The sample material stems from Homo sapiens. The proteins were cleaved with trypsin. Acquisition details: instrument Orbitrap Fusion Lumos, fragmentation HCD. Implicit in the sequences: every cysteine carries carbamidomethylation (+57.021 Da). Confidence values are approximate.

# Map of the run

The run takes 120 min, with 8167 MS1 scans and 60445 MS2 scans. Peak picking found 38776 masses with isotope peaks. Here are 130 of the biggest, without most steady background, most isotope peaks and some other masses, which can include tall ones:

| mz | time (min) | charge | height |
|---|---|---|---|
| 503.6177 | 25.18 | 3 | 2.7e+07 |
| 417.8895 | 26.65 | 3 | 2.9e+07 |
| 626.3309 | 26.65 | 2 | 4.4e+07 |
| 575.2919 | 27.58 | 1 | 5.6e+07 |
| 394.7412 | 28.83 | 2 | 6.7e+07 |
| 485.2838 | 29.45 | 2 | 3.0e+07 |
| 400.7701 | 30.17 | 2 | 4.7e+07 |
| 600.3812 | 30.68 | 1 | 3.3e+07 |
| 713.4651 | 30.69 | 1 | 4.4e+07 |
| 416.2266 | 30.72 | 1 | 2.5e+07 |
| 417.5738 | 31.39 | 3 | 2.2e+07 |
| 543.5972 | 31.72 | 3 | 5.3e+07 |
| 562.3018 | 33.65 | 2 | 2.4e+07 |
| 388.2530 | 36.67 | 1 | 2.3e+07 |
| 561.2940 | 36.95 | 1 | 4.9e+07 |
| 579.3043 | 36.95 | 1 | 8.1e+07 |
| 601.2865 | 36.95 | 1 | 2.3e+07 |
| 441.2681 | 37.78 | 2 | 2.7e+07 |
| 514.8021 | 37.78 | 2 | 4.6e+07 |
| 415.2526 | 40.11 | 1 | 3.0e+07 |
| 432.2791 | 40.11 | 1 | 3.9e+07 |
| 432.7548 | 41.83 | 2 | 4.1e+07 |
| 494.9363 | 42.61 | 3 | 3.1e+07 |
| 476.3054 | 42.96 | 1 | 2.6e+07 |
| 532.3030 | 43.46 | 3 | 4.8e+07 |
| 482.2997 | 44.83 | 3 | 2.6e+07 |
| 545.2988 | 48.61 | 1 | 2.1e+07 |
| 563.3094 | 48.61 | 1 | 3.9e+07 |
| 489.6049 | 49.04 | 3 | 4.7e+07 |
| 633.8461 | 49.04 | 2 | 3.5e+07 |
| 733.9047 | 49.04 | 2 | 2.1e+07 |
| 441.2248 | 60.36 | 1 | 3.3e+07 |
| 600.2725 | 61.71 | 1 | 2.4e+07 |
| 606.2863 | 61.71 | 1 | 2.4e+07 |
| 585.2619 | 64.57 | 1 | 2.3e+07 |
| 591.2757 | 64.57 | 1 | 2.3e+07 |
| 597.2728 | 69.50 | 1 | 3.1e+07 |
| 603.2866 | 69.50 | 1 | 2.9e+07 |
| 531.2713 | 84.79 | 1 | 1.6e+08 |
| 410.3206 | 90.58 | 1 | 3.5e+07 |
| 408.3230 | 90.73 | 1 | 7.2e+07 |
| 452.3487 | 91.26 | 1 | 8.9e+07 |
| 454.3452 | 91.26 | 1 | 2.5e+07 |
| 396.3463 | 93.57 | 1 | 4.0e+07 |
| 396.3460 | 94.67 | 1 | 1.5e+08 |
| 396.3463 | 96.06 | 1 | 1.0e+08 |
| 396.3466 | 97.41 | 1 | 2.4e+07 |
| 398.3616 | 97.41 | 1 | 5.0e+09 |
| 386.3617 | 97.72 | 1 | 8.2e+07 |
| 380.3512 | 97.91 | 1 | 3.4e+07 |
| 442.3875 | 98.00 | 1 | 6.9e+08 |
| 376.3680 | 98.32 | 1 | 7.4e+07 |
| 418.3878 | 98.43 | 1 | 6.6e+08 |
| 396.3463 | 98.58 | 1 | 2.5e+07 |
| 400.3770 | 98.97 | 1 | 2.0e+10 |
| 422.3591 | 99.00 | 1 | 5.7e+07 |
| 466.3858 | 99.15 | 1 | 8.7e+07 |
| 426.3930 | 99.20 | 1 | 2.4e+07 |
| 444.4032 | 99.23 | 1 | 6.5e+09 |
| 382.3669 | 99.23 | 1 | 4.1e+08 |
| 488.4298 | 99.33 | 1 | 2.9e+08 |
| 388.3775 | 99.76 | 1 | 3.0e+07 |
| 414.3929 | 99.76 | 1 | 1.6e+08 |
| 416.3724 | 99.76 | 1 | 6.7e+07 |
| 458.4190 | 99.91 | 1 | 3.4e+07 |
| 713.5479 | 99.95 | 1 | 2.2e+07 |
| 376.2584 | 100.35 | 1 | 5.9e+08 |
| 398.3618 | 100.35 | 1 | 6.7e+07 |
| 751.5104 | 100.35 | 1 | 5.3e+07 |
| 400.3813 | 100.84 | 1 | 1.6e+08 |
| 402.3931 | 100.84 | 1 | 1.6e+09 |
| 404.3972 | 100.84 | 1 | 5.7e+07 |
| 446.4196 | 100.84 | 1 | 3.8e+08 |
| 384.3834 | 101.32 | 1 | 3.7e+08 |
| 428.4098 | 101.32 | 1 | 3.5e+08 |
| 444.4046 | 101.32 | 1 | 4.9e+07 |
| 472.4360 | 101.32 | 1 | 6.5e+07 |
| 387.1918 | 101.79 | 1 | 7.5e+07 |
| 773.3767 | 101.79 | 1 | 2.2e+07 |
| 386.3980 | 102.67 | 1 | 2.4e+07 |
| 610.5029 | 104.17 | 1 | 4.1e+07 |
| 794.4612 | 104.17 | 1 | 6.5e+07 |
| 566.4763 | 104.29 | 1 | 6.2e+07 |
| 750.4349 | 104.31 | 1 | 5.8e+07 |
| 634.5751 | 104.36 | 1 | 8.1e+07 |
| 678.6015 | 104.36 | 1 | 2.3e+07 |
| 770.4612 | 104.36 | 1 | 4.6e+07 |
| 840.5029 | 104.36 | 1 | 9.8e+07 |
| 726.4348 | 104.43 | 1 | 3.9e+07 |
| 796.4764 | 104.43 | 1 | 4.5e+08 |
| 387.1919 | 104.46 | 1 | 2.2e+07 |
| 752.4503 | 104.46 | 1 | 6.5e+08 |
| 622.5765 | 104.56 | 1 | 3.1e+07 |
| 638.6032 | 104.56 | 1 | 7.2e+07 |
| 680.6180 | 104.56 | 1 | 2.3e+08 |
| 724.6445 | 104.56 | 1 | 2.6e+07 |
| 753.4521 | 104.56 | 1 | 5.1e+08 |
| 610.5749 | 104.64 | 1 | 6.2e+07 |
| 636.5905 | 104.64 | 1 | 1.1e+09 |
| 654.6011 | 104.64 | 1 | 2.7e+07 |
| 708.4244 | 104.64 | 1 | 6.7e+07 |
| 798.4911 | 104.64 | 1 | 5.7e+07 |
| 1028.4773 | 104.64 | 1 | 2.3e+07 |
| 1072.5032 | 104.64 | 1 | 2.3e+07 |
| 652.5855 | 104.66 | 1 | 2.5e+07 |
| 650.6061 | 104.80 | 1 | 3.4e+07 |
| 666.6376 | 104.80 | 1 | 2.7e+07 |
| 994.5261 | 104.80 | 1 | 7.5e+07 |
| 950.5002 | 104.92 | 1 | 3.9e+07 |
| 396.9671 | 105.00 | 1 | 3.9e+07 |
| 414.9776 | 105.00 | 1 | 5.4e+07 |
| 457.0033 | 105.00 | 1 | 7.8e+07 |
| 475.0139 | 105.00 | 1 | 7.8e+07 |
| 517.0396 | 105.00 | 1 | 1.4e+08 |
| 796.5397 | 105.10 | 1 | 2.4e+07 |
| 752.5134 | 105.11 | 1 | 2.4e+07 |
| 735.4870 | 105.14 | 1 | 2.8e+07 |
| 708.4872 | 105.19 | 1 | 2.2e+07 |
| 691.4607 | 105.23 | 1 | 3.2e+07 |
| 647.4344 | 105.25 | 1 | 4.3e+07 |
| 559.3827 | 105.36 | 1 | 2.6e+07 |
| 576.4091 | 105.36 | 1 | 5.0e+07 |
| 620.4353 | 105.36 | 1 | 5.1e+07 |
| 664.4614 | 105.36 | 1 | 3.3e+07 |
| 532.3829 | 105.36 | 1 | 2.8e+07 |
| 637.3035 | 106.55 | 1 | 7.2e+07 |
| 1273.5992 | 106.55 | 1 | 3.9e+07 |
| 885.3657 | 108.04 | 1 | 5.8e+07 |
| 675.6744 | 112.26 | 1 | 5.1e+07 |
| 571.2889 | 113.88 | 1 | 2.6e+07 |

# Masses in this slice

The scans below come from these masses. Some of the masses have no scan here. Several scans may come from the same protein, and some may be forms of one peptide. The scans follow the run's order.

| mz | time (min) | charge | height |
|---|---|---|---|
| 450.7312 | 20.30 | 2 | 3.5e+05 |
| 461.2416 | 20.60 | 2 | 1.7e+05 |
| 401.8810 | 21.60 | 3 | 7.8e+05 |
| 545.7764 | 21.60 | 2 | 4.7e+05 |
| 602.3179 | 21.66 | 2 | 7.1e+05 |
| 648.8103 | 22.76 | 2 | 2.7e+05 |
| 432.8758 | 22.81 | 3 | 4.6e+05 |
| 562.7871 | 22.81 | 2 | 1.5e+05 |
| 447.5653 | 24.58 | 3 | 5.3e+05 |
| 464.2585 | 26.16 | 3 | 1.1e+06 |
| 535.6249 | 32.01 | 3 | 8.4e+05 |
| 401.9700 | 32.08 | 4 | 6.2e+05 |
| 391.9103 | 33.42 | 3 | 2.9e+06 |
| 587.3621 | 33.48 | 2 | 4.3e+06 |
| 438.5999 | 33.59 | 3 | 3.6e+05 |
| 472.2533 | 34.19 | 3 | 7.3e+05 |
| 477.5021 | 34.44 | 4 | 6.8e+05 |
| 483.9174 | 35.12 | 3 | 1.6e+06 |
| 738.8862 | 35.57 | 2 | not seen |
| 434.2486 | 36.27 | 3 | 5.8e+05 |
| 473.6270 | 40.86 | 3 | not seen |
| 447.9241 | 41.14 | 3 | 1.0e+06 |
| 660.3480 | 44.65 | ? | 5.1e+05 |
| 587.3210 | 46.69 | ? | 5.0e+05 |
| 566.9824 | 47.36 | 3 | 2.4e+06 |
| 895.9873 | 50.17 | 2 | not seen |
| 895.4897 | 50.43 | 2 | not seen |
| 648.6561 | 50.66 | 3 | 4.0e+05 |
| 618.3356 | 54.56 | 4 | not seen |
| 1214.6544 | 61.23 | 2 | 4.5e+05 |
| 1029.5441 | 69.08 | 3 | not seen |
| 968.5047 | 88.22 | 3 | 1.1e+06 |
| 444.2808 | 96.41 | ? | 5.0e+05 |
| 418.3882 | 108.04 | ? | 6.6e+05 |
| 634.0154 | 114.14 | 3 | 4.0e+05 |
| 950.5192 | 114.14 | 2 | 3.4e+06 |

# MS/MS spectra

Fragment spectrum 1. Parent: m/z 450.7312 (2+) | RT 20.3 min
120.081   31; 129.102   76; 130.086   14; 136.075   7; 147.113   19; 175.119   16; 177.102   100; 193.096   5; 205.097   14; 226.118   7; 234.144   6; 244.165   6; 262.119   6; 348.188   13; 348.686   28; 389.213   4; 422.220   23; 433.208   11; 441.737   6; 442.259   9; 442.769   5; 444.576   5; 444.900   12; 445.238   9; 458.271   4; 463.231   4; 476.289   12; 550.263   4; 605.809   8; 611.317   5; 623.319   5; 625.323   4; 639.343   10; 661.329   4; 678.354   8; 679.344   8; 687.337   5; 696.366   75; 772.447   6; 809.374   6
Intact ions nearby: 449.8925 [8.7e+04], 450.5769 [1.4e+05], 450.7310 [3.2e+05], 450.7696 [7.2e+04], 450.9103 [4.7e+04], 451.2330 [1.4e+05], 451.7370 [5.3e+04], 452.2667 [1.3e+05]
Interpretation: GFGYKNSK
Estimated probability: 99%
From: Peptidyl-prolyl cis-trans isomerase B (PPIB, P23284)
Fragment annotation: a2 = 177.10, y1-H2O = 129.10, y6 = 696.37, F immonium = 120.08, y6++ = 348.69, y7++ = 422.22, y1 = 147.11, y1-NH3 = 130.09, b2 = 205.10, y3 = 348.19, y5 = 639.34, y6-H2O = 678.35, y6-NH3 = 679.34, Y immonium = 136.08, y2 = 234.14, b3 = 262.12, y4-H2O = 458.27, internal GYKN = 463.23

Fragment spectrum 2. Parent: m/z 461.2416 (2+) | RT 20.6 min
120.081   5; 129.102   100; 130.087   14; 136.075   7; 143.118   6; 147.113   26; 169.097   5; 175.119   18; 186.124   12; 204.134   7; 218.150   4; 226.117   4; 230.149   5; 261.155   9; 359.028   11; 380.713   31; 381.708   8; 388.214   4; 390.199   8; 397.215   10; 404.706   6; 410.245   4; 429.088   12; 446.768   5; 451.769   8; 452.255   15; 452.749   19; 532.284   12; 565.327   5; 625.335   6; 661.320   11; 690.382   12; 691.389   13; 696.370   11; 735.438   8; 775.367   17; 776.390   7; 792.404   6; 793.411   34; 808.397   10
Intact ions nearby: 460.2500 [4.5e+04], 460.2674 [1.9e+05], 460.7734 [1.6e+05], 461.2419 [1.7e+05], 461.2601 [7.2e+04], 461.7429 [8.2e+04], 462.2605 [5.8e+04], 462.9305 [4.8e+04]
Interpretation: IFRDEGGK
Estimated probability: 99%
From: ADP/ATP translocase 3 (SLC25A6, P12236)
Fragment annotation: y1-H2O = 129.10, y1 = 147.11, b7 = 775.37, y1-NH3 = 130.09, y2-H2O = 186.12, b4 = 532.28, b5 = 661.32, y7 = 808.40, b2 = 261.16, y4 = 390.20, y2 = 204.13, y7++ = 404.71, F immonium = 120.08

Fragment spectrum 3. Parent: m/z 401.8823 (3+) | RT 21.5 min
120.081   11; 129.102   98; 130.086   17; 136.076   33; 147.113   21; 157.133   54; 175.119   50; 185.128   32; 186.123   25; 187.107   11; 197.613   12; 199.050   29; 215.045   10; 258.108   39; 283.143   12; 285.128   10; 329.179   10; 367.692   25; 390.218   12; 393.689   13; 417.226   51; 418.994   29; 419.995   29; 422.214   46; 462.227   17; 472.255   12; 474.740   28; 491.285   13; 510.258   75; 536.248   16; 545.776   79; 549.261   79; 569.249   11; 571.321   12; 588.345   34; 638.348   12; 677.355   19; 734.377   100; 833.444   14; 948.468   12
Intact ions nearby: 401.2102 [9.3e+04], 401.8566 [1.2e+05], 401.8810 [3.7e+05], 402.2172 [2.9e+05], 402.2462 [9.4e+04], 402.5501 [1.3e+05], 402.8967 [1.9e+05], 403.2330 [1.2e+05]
Interpretation: LAADVGKSGTER
Estimated probability: 99%
From: ADP/ATP translocase 3 (SLC25A6, P12236)
Fragment annotation: y7 = 734.38, y11++ = 545.78, y5 = 549.26, y10++ = 510.26, a2 = 157.13, y8++ = 417.23, y1 = 175.12, internal AAD = 258.11, b2 = 185.13, y9++ = 474.74, y7++ = 367.69, internal GK = 186.12, y6 = 677.36, y4 = 462.23, y8 = 833.44, b7-NH3 = 638.35, y9 = 948.47

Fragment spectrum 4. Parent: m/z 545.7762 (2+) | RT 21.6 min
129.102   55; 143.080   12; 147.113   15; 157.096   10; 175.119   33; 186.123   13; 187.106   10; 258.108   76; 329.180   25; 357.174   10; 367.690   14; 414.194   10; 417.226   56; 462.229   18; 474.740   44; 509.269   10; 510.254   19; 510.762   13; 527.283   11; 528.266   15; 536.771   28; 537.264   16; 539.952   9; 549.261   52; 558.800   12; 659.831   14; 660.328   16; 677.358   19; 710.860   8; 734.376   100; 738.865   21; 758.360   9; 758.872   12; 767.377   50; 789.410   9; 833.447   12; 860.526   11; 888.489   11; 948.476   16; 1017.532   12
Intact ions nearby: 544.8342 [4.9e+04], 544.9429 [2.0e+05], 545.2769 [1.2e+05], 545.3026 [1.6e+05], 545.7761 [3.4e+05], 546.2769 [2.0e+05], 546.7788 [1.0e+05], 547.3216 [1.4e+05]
Relative to scan 3, the neutral mass is about 113.09 Da lighter. The two peak together, so the shorter may have broken off the longer in the ion source. Recurring here: that scan's y6, y7, y7++, y8, y8++, y9, y9++ and y10++.
Interpretation: AADVGKSGTER
Estimated probability: 99%
From: ADP/ATP translocase 3 (SLC25A6, P12236)
Fragment annotation: y7 = 734.38, b3 = 258.11, y8++ = 417.23, internal VG-CO = 129.10, y5 = 549.26, y9++ = 474.74, y1 = 175.12, precursor-H2O++ = 536.77, a4 = 329.18, y6 = 677.36, y10++ = 510.25, y4 = 462.23, precursor-NH3++ = 537.26, y9 = 948.48, y6-NH3 = 660.33, y7++ = 367.69, internal GK = 186.12, y8 = 833.45, b2 = 143.08, b4 = 357.17, b5 = 414.19, internal VG = 157.10

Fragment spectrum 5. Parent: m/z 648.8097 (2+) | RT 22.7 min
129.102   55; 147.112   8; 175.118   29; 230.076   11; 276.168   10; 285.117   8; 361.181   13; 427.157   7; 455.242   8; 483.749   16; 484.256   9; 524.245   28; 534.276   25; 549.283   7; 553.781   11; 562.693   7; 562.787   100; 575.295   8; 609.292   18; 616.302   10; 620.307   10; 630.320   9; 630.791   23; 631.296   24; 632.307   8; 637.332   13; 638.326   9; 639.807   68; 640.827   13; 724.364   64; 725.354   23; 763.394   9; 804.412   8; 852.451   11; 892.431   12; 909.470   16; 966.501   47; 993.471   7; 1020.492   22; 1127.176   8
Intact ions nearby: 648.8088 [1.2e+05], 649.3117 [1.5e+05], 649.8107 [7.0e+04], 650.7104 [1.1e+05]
Interpretation: GDGTGGKSIYGER
Estimated probability: 99%
From: Peptidyl-prolyl cis-trans isomerase B (PPIB, P23284)
Fragment annotation: y11++ = 562.79, precursor-H2O++ = 639.81, y6 = 724.36, y9 = 966.50, y1 = 175.12, y4 = 524.25, y10++ = 534.28, y9++ = 483.75, y8 = 909.47, y5 = 637.33, y3 = 361.18, y11-H2O++ = 553.78, b3 = 230.08, y7 = 852.45, y12++ = 620.31, y8++ = 455.24, b11 = 993.47, b6-H2O = 427.16

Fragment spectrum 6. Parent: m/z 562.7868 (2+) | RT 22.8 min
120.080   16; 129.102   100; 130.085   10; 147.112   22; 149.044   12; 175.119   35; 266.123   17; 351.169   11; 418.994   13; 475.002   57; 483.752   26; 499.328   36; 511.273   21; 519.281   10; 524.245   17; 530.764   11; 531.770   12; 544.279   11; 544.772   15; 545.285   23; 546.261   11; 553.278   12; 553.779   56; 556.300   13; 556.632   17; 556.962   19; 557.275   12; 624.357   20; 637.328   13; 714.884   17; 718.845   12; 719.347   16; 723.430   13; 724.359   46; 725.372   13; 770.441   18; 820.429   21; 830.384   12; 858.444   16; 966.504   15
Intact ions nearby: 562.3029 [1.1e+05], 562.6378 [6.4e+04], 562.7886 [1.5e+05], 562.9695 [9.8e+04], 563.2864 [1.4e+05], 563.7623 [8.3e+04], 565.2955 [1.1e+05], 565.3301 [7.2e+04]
Against scan 5, this peptide measures about 172.05 Da lighter. Recurring here: that scan's y1, y4, y5, y6, y9 and y9++.
Interpretation: GTGGKSIYGER
Estimated probability: 99%
From: Peptidyl-prolyl cis-trans isomerase B (PPIB, P23284)
Fragment annotation: precursor-H2O++ = 553.78, y6 = 724.36, y1 = 175.12, y9++ = 483.75, y4 = 524.25, y9 = 966.50, y5 = 637.33

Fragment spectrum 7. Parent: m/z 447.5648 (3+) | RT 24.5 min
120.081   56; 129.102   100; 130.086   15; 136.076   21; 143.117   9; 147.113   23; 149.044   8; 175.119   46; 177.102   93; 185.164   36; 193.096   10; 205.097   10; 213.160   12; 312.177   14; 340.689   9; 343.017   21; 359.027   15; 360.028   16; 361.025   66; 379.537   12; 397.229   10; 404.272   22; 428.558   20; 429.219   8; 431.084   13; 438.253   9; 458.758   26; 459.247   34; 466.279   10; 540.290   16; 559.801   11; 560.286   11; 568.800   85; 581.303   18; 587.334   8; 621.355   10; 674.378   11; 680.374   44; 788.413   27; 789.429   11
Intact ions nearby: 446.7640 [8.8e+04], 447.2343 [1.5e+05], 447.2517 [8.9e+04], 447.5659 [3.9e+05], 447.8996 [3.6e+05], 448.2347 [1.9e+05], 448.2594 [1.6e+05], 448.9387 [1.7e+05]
Against scan 1, this peptide measures about 440.22 Da heavier. The peaks in common include that scan's b2. Moved by the same mass, divided by the ion's charge: that scan's y1 to 587.33 (y4 here), y2 to 674.38 (y5 here), y3 to 788.41 (y6 here), y6++ to 568.80 (y9++ here).
Interpretation: GFGYKNSKFHR
Estimated probability: 99%
From: Peptidyl-prolyl cis-trans isomerase B (PPIB, P23284)
Fragment annotation: a2 = 177.10, y9++ = 568.80, F immonium = 120.08, y1 = 175.12, y3 = 459.25, y6 = 788.41, y7++ = 458.76, Y immonium = 136.08, y10+++ = 428.56, y8++ = 540.29, y2 = 312.18, y9+++ = 379.54, y9-NH3++ = 560.29, y5 = 674.38, b2 = 205.10, y4 = 587.33

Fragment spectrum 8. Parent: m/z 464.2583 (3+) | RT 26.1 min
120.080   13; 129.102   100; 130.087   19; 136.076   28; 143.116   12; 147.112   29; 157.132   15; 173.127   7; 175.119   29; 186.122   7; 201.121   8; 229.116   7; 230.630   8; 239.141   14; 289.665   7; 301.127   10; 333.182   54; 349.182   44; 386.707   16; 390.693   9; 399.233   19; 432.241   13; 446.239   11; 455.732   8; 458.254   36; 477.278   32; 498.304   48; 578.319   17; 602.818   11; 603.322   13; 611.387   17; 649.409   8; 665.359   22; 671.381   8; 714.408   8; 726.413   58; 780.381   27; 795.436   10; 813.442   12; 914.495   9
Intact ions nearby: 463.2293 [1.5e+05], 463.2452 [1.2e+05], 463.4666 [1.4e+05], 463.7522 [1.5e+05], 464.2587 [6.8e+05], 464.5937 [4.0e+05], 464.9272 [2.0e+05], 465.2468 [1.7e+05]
Interpretation: RLEVLDSTKSSR
Estimated probability: 99%
From: Cytochrome b-c1 complex subunit Rieske, mitochondrial (UQCRFS1, P47985) (or a close relative)
Fragment annotation: b6 = 726.41, y6++ = 333.18, b4 = 498.30, y3 = 349.18, precursor-H2O+++ = 458.25, y4 = 477.28, y1 = 175.12, y7 = 780.38, y6 = 665.36, b3 = 399.23, y5 = 578.32, b5 = 611.39, y4++ = 239.14, b7 = 813.44, b7-H2O = 795.44, y7++ = 390.69, b8 = 914.50, internal EV-CO = 201.12, y4-NH3++ = 230.63, y5++ = 289.67, internal EV = 229.12

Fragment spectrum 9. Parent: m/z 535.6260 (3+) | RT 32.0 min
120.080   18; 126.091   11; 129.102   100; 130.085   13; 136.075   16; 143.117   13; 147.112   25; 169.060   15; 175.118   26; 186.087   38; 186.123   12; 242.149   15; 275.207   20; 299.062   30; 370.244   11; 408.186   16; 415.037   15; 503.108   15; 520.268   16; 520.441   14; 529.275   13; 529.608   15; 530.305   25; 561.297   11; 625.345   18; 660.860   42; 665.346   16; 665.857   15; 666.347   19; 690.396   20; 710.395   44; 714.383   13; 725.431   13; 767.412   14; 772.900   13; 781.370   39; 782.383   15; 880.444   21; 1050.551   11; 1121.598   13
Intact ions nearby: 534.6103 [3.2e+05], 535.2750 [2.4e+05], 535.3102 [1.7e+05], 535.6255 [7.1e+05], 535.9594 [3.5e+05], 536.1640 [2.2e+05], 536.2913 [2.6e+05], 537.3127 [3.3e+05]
Interpretation: ANVAKAGLVDDFEKK
Estimated probability: 99%
From: ATP synthase peripheral stalk subunit d, mitochondrial (ATP5PD, O75947)
Fragment annotation: y1-H2O = 129.10, y13++ = 710.40, y12++ = 660.86, y6 = 781.37, b2 = 186.09, y1 = 147.11, y7 = 880.44, y2 = 275.21, y5 = 666.35, F immonium = 120.08, y11++ = 625.35, internal AGL = 242.15, b2-NH3 = 169.06, y14++ = 767.41, y1-NH3 = 130.09, b8 = 725.43, y10 = 1121.60, y9 = 1050.55, internal VAKA = 370.24, y10++ = 561.30

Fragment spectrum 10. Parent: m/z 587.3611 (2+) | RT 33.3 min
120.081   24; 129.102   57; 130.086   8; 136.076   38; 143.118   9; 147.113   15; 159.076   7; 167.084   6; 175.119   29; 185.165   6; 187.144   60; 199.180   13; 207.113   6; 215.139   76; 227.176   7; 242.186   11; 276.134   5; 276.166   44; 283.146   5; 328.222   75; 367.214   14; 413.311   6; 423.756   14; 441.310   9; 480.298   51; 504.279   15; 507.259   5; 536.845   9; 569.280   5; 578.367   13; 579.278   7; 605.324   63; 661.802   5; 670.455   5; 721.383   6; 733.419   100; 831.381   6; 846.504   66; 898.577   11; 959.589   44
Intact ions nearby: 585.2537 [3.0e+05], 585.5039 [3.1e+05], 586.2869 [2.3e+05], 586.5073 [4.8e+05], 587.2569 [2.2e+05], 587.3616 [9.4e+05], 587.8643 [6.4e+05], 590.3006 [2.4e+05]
Interpretation: TLLIKTVETR
Estimated probability: 99%
From: Vimentin (VIM, P08670)
Fragment annotation: y6 = 733.42, b2 = 215.14, b3 = 328.22, y7 = 846.50, y5 = 605.32, a2 = 187.14, y8++ = 480.30, y2 = 276.17, y8 = 959.59, y1 = 175.12, y4 = 504.28, y6++ = 367.21, y7++ = 423.76, internal LL-CO = 199.18, internal IK = 242.19, y9++ = 536.85, b4 = 441.31, internal LL = 227.18, a4 = 413.31, b6 = 670.46

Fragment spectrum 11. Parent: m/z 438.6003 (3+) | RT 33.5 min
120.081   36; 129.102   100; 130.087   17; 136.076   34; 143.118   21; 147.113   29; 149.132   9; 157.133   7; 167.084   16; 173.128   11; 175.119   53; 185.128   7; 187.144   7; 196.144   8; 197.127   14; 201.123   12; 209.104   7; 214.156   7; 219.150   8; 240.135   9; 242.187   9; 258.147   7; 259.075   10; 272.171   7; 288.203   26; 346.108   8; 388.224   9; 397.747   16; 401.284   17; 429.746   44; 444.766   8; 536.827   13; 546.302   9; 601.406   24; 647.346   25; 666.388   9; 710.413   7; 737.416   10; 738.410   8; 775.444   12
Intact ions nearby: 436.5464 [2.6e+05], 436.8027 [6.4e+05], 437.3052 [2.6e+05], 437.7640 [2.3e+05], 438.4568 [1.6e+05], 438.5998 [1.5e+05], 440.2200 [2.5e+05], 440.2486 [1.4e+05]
Interpretation: QLALLKTNSAVR
Estimated probability: 99%
From: Eukaryotic translation initiation factor 3 subunit I (EIF3I, Q13347)
Fragment annotation: y1 = 175.12, y6 = 647.35, y10++ = 536.83, y7 = 775.44, y5 = 546.30, y7++ = 388.22, y8++ = 444.77, a2 = 214.16

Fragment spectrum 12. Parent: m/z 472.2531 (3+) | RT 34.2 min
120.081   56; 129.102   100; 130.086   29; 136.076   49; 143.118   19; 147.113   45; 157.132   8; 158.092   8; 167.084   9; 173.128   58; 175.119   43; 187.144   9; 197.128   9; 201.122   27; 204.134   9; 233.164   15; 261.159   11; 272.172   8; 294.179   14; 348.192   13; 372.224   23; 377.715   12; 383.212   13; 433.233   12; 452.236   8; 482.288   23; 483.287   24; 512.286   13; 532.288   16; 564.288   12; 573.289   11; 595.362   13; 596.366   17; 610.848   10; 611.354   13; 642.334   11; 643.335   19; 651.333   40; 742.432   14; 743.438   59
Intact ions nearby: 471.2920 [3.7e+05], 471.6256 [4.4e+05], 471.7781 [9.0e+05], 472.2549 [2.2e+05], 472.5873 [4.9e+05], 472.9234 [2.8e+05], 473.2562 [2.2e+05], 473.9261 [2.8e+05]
Relative to scan 2, the neutral mass is about 493.27 Da heavier. Shared peaks include that scan's b2, b4 and y1. Moved by the same mass, divided by the ion's charge: scan 2's y7++ to 651.33 (y11++ here).
Interpretation: IFRDEGGKAFFK
Estimated probability: 99%
From: ADP/ATP translocase 3 (SLC25A6, P12236)
Fragment annotation: y1-H2O = 129.10, F immonium = 120.08, y1 = 147.11, y11++ = 651.33, y1-NH3 = 130.09, b4 = 532.29, a2 = 233.16, y2 = 294.18, y4 = 512.29, y7++ = 377.72, y8-H2O++ = 433.23, b2 = 261.16, y11-H2O++ = 642.33, b8++ = 452.24
Probable second peptide in the scan: SIFLVAHR, charge 2, m/z 471.78; its peaks: y1 = 175.12, b2 = 201.12, b3 = 348.19, y3 = 383.21, y5 = 595.36, y6 = 742.43

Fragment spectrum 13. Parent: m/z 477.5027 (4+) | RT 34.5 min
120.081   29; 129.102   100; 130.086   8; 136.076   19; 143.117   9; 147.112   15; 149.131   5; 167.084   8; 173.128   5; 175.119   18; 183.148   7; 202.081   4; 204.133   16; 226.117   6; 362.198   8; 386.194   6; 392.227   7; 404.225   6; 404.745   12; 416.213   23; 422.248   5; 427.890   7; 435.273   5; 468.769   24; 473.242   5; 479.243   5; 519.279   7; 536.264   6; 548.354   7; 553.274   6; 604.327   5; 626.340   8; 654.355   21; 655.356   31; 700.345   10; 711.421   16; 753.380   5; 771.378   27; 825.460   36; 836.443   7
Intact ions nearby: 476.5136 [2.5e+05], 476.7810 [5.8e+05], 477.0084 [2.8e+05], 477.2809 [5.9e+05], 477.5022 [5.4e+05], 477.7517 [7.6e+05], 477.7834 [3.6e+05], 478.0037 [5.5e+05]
Interpretation: VKGHFGPINSVAFHPDGK
Estimated probability: 99%
From: Eukaryotic translation initiation factor 3 subunit I (EIF3I, Q13347)
Fragment annotation: y1-H2O = 129.10, F immonium = 120.08, y7 = 771.38, y4 = 416.21, y2 = 204.13, y1 = 147.11, y6 = 700.35, y1-NH3 = 130.09, b7++ = 362.20, b6 = 626.34, y12+++ = 427.89, b10++ = 519.28, y10++ = 536.26, y5 = 553.27, y7++ = 386.19, y9++ = 479.24, b12++ = 604.33, precursor-NH3++++ = 473.24, b4 = 422.25

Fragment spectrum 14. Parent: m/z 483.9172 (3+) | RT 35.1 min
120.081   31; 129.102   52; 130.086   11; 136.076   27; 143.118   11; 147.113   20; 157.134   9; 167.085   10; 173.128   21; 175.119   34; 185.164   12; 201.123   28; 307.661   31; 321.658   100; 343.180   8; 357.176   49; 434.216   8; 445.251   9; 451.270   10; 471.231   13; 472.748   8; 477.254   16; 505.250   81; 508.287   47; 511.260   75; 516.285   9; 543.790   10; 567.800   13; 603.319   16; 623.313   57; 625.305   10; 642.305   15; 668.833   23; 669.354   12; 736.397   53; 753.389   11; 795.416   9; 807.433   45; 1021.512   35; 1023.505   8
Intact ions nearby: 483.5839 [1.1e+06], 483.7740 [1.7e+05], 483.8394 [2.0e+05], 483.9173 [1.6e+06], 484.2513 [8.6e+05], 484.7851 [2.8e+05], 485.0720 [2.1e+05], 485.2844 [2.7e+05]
Interpretation: LSDIPEGKNMAFK
Estimated probability: 98%
From: Cytochrome b-c1 complex subunit Rieske, mitochondrial (UQCRFS1, P47985) (or a close relative)
Fragment annotation: y9++ = 511.26, y1-H2O = 129.10, y9 = 1021.51, F immonium = 120.08, b2 = 201.12, y12++ = 668.83, a2 = 173.13, y1 = 147.11, y10++ = 567.80, y1-NH3 = 130.09, y7 = 795.42
Probable second peptide in the scan: RNYAHALDGLYR, charge 3, m/z 483.58; its peaks: y1 = 175.12, b3 = 434.22, b4 = 505.25, y4 = 508.29, y5 = 623.31, b5 = 642.31, y6 = 736.40, y7 = 807.43

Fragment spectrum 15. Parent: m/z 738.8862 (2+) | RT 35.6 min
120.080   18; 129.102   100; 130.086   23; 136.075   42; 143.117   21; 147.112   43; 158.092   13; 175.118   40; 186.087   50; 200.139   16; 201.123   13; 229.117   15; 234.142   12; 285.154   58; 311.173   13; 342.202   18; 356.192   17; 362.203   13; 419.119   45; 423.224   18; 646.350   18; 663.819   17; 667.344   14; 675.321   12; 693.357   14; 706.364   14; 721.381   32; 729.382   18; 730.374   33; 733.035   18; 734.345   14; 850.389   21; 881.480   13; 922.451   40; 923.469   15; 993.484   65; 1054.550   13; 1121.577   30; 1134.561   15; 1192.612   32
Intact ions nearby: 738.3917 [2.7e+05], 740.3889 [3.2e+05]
Relative to scan 9, the neutral mass is about 128.10 Da lighter. The peaks in common include scan 9's b2 and y1. Shifted by that mass, divided by the ion's charge: scan 9's y9 to 922.45 (y8 here), y10 to 993.48 (y9 here), y13++ to 646.35 (y12++ here).
Interpretation: ANVAKAGLVDDFEK
Estimated probability: 99%
From: ATP synthase peripheral stalk subunit d, mitochondrial (ATP5PD, O75947)
Fragment annotation: y1-H2O = 129.10, y9 = 993.48, b3 = 285.15, b2 = 186.09, y1 = 147.11, y8 = 922.45, precursor-NH3++ = 730.37, y11 = 1192.61, y10 = 1121.58, y1-NH3 = 130.09, F immonium = 120.08, y3 = 423.22, y12++ = 646.35, b4 = 356.19, internal AK = 200.14, y6-H2O = 734.35, b11 = 1054.55, a2 = 158.09

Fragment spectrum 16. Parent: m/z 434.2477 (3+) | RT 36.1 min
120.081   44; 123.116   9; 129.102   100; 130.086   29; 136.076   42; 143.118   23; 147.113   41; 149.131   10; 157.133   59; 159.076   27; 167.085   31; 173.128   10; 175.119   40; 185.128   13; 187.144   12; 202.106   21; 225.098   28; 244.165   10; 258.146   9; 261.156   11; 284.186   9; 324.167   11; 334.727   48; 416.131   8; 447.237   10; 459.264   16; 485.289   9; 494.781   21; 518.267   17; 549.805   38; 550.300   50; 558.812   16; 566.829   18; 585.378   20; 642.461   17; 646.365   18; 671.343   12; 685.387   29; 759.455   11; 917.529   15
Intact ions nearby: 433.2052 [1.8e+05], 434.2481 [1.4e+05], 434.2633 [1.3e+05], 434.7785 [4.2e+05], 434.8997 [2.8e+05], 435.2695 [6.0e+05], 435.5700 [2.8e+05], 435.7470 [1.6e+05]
Interpretation: ALQASALKAWGGK
Estimated probability: 99%
From: Fructose-bisphosphate aldolase A (ALDOA, P04075)
Fragment annotation: y1-H2O = 129.10, a2 = 157.13, y11-NH3++ = 550.30, y1 = 147.11, y11-H2O++ = 549.81, y1-NH3 = 130.09, y10++ = 494.78, y6 = 646.37, y5 = 518.27, y9++ = 459.26, y11++ = 558.81, y9 = 917.53, b2 = 185.13, y3 = 261.16, y7 = 759.46, y4 = 447.24

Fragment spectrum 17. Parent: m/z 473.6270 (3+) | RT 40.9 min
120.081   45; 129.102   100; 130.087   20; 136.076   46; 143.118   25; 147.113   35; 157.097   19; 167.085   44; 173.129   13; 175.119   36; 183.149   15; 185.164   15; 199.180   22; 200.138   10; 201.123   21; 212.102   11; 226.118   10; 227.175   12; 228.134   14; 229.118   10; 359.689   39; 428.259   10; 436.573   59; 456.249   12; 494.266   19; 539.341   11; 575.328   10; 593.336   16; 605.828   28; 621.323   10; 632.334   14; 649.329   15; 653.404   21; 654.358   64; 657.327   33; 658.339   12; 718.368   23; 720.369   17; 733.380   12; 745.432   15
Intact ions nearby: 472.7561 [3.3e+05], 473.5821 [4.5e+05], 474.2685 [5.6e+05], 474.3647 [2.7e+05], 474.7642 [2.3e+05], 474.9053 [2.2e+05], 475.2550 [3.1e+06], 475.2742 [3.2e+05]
Interpretation: LDILKIHAGPITK
Estimated probability: 90%
From: 26S proteasome regulatory subunit 10B (PSMC6, P62333)
Fragment annotation: y1-H2O = 129.10, y1 = 147.11, a2 = 201.12, y12++ = 653.40, y1-NH3 = 130.09, y10++ = 539.34, b2 = 229.12

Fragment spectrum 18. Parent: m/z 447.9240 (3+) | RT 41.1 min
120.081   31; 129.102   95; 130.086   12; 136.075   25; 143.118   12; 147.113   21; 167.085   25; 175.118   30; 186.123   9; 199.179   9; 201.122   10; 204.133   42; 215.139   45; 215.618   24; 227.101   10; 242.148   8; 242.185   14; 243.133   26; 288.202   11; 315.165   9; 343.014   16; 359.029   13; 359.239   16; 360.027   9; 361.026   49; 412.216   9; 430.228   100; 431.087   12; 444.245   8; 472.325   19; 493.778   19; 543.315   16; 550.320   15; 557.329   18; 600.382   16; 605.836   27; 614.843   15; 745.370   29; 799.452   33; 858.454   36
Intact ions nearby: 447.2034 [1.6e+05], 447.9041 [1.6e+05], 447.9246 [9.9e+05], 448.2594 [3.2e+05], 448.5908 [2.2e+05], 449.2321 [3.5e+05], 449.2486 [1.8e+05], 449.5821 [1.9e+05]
Interpretation: IEIKLSDIPEGK
Estimated probability: 99%
From: Cytochrome b-c1 complex subunit Rieske, mitochondrial (UQCRFS1, P47985) (or a close relative)
Fragment annotation: y4 = 430.23, y1-H2O = 129.10, a2 = 215.14, y2 = 204.13, y8 = 858.45, b7 = 799.45, y7 = 745.37, y11-H2O++ = 605.84, b2 = 243.13, y4++ = 215.62, y1 = 147.11, y9++ = 493.78, y5 = 543.32, y10++ = 550.32, y11++ = 614.84, internal IK = 242.19, y1-NH3 = 130.09, internal PE = 227.10, internal LS = 201.12, y4-H2O = 412.22, y2-H2O = 186.12, y3-H2O = 315.17, internal KLSD = 444.25

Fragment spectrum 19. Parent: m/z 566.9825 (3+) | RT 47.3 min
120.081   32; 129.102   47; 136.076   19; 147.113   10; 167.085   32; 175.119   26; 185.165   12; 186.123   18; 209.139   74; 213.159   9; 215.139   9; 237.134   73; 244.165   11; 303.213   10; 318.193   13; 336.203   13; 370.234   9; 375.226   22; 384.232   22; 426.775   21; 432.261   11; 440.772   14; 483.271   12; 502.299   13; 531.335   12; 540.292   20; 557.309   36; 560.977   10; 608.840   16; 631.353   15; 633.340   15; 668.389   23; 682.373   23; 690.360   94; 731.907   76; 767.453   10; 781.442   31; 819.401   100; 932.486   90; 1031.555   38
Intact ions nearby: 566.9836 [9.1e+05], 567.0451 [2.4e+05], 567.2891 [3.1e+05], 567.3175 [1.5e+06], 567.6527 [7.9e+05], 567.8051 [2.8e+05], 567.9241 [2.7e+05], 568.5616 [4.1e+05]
Interpretation: HVVFGKVLEGMEVVR
Estimated probability: 99%
From: Peptidyl-prolyl cis-trans isomerase B (PPIB, P23284)
Fragment annotation: y7 = 819.40, y6 = 690.36, y8 = 932.49, y13++ = 731.91, a2 = 209.14, b2 = 237.13, y9 = 1031.56, F immonium = 120.08, y14++ = 781.44, y1 = 175.12, b6 = 668.39, y12++ = 682.37, b7++ = 384.23, b7-H2O++ = 375.23, b5 = 540.29, internal GK = 186.12, y11++ = 608.84, y5 = 633.34, b8++ = 440.77, y4 = 502.30, b3 = 336.20, b3-H2O = 318.19, internal VL-CO = 185.17, b4 = 483.27, b8-NH3++ = 432.26, precursor-H2O+++ = 560.98, b7 = 767.45, internal VL = 213.16

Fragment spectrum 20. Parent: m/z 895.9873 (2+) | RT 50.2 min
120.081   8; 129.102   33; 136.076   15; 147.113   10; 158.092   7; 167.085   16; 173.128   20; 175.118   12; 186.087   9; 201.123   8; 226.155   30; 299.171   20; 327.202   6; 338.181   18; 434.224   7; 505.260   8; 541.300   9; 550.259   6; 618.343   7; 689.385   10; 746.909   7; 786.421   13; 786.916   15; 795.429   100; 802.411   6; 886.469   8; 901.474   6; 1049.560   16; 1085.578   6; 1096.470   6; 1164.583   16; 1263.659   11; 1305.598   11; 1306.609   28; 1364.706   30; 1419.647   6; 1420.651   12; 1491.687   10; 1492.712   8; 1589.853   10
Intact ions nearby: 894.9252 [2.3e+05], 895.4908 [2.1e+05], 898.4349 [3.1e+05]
Interpretation: TVPKTVDNFVALATGEK with an M+1 precursor
Estimated probability: 99%
From: Peptidyl-prolyl cis-trans isomerase B (PPIB, P23284)
Fragment annotation: y15++ = 795.43, y1-H2O = 129.10, y13 = 1364.71, internal PK = 226.16, a2 = 173.13, y11 = 1164.58, y10 = 1049.56, y15-NH3++ = 786.92, y15-H2O++ = 786.42, y12 = 1263.66, y15 = 1589.85, y1 = 147.11, y7 = 689.39, internal PKTVD = 541.30, F immonium = 120.08, y5 = 505.26, b2 = 201.12, y4 = 434.22, y14++ = 746.91, y6 = 618.34, internal PKT = 327.20

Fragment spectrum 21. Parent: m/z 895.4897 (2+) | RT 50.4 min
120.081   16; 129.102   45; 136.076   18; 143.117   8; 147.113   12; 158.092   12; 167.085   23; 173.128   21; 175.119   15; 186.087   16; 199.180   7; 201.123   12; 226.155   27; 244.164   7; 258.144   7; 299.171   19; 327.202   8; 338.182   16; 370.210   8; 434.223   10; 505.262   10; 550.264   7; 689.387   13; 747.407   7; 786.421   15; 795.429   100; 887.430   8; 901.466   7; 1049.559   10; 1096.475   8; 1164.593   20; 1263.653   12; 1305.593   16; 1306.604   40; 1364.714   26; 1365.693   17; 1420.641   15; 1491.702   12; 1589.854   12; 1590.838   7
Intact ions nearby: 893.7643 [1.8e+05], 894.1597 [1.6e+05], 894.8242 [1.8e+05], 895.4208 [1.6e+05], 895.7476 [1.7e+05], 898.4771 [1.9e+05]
Interpretation: TVPKTVDNFVALATGEK
Estimated probability: 99%
From: Peptidyl-prolyl cis-trans isomerase B (PPIB, P23284)
Fragment annotation: y15++ = 795.43, y1-H2O = 129.10, internal PK = 226.16, y13 = 1364.71, a2 = 173.13, y11 = 1164.59, F immonium = 120.08, y15-H2O++ = 786.42, y7 = 689.39, y12 = 1263.65, y15 = 1589.85, y1 = 147.11, b2 = 201.12, y10 = 1049.56, y4 = 434.22, y5 = 505.26, internal PKT = 327.20, y2-H2O = 258.14

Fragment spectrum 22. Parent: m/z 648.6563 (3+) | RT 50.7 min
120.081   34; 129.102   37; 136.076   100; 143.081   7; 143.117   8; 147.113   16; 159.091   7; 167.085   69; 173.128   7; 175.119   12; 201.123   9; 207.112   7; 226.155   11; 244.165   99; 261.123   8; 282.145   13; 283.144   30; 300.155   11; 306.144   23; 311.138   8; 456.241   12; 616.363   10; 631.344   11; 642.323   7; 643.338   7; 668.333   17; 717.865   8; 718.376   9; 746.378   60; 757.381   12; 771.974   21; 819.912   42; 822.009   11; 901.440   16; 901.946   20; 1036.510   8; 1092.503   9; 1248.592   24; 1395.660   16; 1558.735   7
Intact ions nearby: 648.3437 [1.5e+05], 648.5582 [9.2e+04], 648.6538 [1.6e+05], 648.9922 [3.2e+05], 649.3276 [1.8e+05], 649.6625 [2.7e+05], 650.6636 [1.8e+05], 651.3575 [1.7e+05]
Interpretation: AAYFGVYDTAKGMLPDPK
Estimated probability: 99%
From: ADP/ATP translocase 3 (SLC25A6, P12236) (or a close relative)
Fragment annotation: Y immonium = 136.08, y2 = 244.17, y14++ = 746.38, y15++ = 819.91, y1-H2O = 129.10, F immonium = 120.08, internal YF-CO = 283.14, b3 = 306.14, y16++ 13C = 901.95, y12++ = 668.33, y16++ = 901.44, y1 = 147.11, y7 = 757.38, y4 = 456.24, y2-H2O = 226.16, y13++ = 717.87, internal YF = 311.14, b2 = 143.08

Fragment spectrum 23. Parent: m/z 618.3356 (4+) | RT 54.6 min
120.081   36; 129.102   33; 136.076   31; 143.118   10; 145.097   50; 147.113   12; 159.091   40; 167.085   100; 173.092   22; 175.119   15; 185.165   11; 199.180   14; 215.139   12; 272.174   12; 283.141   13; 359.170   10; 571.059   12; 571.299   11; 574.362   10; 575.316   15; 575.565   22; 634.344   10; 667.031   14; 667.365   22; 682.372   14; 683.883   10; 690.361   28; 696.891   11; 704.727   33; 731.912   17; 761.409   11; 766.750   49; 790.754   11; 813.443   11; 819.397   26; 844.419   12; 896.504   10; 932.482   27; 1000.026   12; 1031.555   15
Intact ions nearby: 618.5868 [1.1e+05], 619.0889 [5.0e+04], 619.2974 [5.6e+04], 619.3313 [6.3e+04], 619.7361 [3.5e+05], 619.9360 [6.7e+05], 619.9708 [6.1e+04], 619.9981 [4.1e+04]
Relative to scan 19, the neutral mass is about 771.39 Da heavier. Shared peaks include scan 19's y1, y6, y7, y8, y9, y12++ and y13++.
Interpretation: TAWLDGKHVVFGKVLEGMEVVR
Estimated probability: 90%
From: Peptidyl-prolyl cis-trans isomerase B (PPIB, P23284)
Fragment annotation: a2 = 145.10, y20+++ = 766.75, W immonium = 159.09, F immonium = 120.08, y19+++ = 704.73, y6 = 690.36, y8 = 932.48, y7 = 819.40, y18+++ 13C = 667.37, b2 = 173.09, y20++++ 13C = 575.57, y13++ = 731.91, y9 = 1031.56, y20++++ = 575.32, y1 = 175.12, y18+++ = 667.03, y12++ = 682.37, b14-NH3++ = 761.41, b3 = 359.17

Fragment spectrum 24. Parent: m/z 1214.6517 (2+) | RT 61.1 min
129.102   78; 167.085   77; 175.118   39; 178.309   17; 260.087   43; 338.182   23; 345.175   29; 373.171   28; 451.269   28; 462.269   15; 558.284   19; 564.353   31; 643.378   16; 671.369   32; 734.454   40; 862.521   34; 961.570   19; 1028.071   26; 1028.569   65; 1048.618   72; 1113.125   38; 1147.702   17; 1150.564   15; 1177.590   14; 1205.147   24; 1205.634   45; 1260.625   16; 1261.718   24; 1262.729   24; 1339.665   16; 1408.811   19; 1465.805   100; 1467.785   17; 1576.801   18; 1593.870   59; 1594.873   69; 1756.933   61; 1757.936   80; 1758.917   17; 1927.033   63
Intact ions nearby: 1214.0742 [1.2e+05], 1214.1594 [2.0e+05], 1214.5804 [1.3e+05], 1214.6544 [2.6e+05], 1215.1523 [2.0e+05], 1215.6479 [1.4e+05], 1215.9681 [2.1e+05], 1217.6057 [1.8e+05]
Interpretation: SDGIKGLYQGFNVSVQGIIIYR with an M+1 precursor
Estimated probability: 90%
From: ADP/ATP translocase 2 (SLC25A5, P05141)
Fragment annotation: y13 = 1465.81, y15 13C = 1757.94, y9 = 1048.62, y14 13C = 1594.87, y18++ 13C = 1028.57, y17 = 1927.03, y15 = 1756.93, y14 = 1593.87, precursor-NH3++ = 1205.63, b3 = 260.09, y6 = 734.45, y1 = 175.12, y20++ = 1113.13, y7 = 862.52, b7 = 671.37, y4 = 564.35, a4 = 345.18, y3 = 451.27, b4 = 373.17, y18++ = 1028.07, y11 13C = 1262.73, precursor-H2O++ = 1205.15, y11 = 1261.72, y2 = 338.18, b6 = 558.28, y8 = 961.57, y12 = 1408.81, y10 = 1147.70, a7 = 643.38, internal KGLY = 462.27

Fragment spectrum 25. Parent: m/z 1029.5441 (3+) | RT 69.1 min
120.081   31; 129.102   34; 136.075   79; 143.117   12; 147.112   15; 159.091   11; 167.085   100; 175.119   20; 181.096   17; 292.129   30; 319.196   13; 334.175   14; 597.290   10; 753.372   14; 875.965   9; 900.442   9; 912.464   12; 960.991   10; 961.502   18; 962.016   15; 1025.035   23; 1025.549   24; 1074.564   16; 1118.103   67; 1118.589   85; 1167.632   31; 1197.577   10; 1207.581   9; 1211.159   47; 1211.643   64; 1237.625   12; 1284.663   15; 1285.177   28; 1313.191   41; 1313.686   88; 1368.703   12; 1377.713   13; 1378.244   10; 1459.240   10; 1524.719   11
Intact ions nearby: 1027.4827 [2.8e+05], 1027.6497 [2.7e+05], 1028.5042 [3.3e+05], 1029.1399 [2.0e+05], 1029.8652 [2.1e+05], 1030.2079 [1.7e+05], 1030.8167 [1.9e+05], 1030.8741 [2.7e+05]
Interpretation: GLYQGFSVSVQGIIIYRAAYFGVYDTAK
Estimated probability: 90%
From: ADP/ATP translocase 3 (SLC25A6, P12236)
Fragment annotation: y24++ 13C = 1313.69, Y immonium = 136.08, y20++ = 1118.10, y22++ = 1211.16, y24++ = 1313.19, y1-H2O = 129.10, b21++ = 1167.63, F immonium = 120.08, internal YQ = 292.13, y18++ = 1025.04, y19++ = 1074.56, y1 = 147.11, y23++ = 1284.66, b3 = 334.18, y7 = 753.37, y3 = 319.20, y25-NH3++ = 1368.70, a2 = 143.12, y13 = 1524.72, y5 = 597.29, y15++ = 875.97, y8 = 900.44

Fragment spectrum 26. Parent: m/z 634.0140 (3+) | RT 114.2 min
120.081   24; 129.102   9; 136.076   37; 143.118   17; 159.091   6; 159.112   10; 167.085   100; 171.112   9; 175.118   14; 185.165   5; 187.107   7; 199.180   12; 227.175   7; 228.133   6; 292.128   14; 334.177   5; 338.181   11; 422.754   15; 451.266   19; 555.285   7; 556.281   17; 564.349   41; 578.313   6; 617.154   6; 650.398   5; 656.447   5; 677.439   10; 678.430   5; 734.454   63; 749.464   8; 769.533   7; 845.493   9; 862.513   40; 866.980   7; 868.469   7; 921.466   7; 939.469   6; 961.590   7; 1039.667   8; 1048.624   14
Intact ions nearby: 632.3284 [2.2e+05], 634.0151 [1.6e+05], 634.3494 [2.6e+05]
Interpretation: GLYQGFSVSVQGIIIYR
Estimated probability: 99%
From: ADP/ATP translocase 3 (SLC25A6, P12236)
Fragment annotation: y6 = 734.45, y4 = 564.35, y7 = 862.51, Y immonium = 136.08, F immonium = 120.08, y3 = 451.27, a2 = 143.12, y1 = 175.12, internal YQ = 292.13, y9 = 1048.62, internal II-CO = 199.18, y2 = 338.18, y5 = 677.44, internal SV-CO = 159.11, b2 = 171.11, y7-NH3 = 845.49, y8 = 961.59, internal II = 227.18, internal SV = 187.11, internal VQ = 228.13, b3 = 334.18

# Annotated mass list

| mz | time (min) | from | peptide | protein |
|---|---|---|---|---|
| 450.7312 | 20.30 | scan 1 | GFGYKNSK | PPIB |
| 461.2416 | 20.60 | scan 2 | IFRDEGGK | SLC25A6 |
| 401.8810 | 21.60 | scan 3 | LAADVGKSGTER | SLC25A6 |
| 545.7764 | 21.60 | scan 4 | AADVGKSGTER | SLC25A6 |
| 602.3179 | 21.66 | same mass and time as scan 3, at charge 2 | LAADVGKSGTER | SLC25A6 |
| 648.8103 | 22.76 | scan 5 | GDGTGGKSIYGER | PPIB |
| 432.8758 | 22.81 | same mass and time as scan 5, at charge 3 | GDGTGGKSIYGER | PPIB |
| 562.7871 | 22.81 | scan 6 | GTGGKSIYGER | PPIB |
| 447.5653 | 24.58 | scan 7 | GFGYKNSKFHR | PPIB |
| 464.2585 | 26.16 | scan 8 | RLEVLDSTKSSR | UQCRFS1 (or a close relative) |
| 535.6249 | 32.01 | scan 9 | ANVAKAGLVDDFEKK | ATP5PD |
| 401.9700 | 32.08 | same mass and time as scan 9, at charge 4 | ANVAKAGLVDDFEKK | ATP5PD |
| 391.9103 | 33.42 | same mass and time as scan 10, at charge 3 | TLLIKTVETR | VIM |
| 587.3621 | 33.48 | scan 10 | TLLIKTVETR | VIM |
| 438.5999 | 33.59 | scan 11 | QLALLKTNSAVR | EIF3I |
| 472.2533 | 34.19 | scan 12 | IFRDEGGKAFFK | SLC25A6 |
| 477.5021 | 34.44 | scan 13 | VKGHFGPINSVAFHPDGK | EIF3I |
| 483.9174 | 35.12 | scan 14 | LSDIPEGKNMAFK | UQCRFS1 (or a close relative) |
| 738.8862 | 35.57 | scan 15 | ANVAKAGLVDDFEK | ATP5PD |
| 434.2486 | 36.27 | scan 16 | ALQASALKAWGGK | ALDOA |
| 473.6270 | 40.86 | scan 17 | LDILKIHAGPITK | PSMC6 |
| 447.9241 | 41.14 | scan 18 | IEIKLSDIPEGK | UQCRFS1 (or a close relative) |
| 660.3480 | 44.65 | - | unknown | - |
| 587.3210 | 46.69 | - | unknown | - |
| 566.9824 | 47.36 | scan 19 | HVVFGKVLEGMEVVR | PPIB |
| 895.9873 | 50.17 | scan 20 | TVPKTVDNFVALATGEK with an M+1 precursor | PPIB |
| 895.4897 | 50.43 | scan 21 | TVPKTVDNFVALATGEK | PPIB |
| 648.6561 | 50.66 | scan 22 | AAYFGVYDTAKGMLPDPK | SLC25A6 (or a close relative) |
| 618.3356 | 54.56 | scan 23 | TAWLDGKHVVFGKVLEGMEVVR | PPIB |
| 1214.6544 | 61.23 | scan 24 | SDGIKGLYQGFNVSVQGIIIYR with an M+1 precursor | SLC25A5 |
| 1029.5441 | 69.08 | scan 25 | GLYQGFSVSVQGIIIYRAAYFGVYDTAK | SLC25A6 |
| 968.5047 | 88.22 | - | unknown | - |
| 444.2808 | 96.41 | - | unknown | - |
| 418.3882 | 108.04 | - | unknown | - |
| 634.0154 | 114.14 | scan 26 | GLYQGFSVSVQGIIIYR | SLC25A6 |
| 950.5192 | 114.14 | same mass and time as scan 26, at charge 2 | GLYQGFSVSVQGIIIYR | SLC25A6 |

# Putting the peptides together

- Scans 1, 5, 6, 7, 19, 20, 21 and 23: 7 peptides of Peptidyl-prolyl cis-trans isomerase B (PPIB, P23284). These scans cover residues 68-95, 110-122 and 159-180 of its 216 residues.
- Scans 2, 3, 4, 12, 22, 25 and 26: 7 peptides of ADP/ATP translocase 3 (SLC25A6, P12236). These scans cover residues 141-152, 172-206 and 261-272 of its 298 residues. 1 of the peptides could also come from a close relative.
- Scans 8, 14 and 18: 3 peptides of Cytochrome b-c1 complex subunit Rieske, mitochondrial (UQCRFS1, P47985). These scans cover residues 93-104 and 152-168 of its 274 residues. Each could also come from a close relative.
- Scans 9 and 15: 2 peptides of ATP synthase peripheral stalk subunit d, mitochondrial (ATP5PD, O75947). These scans cover residues 59-73 of its 161 residues.
- Scans 11 and 13: 2 peptides of Eukaryotic translation initiation factor 3 subunit I (EIF3I, Q13347). These scans cover residues 86-97 and 281-298 of its 325 residues.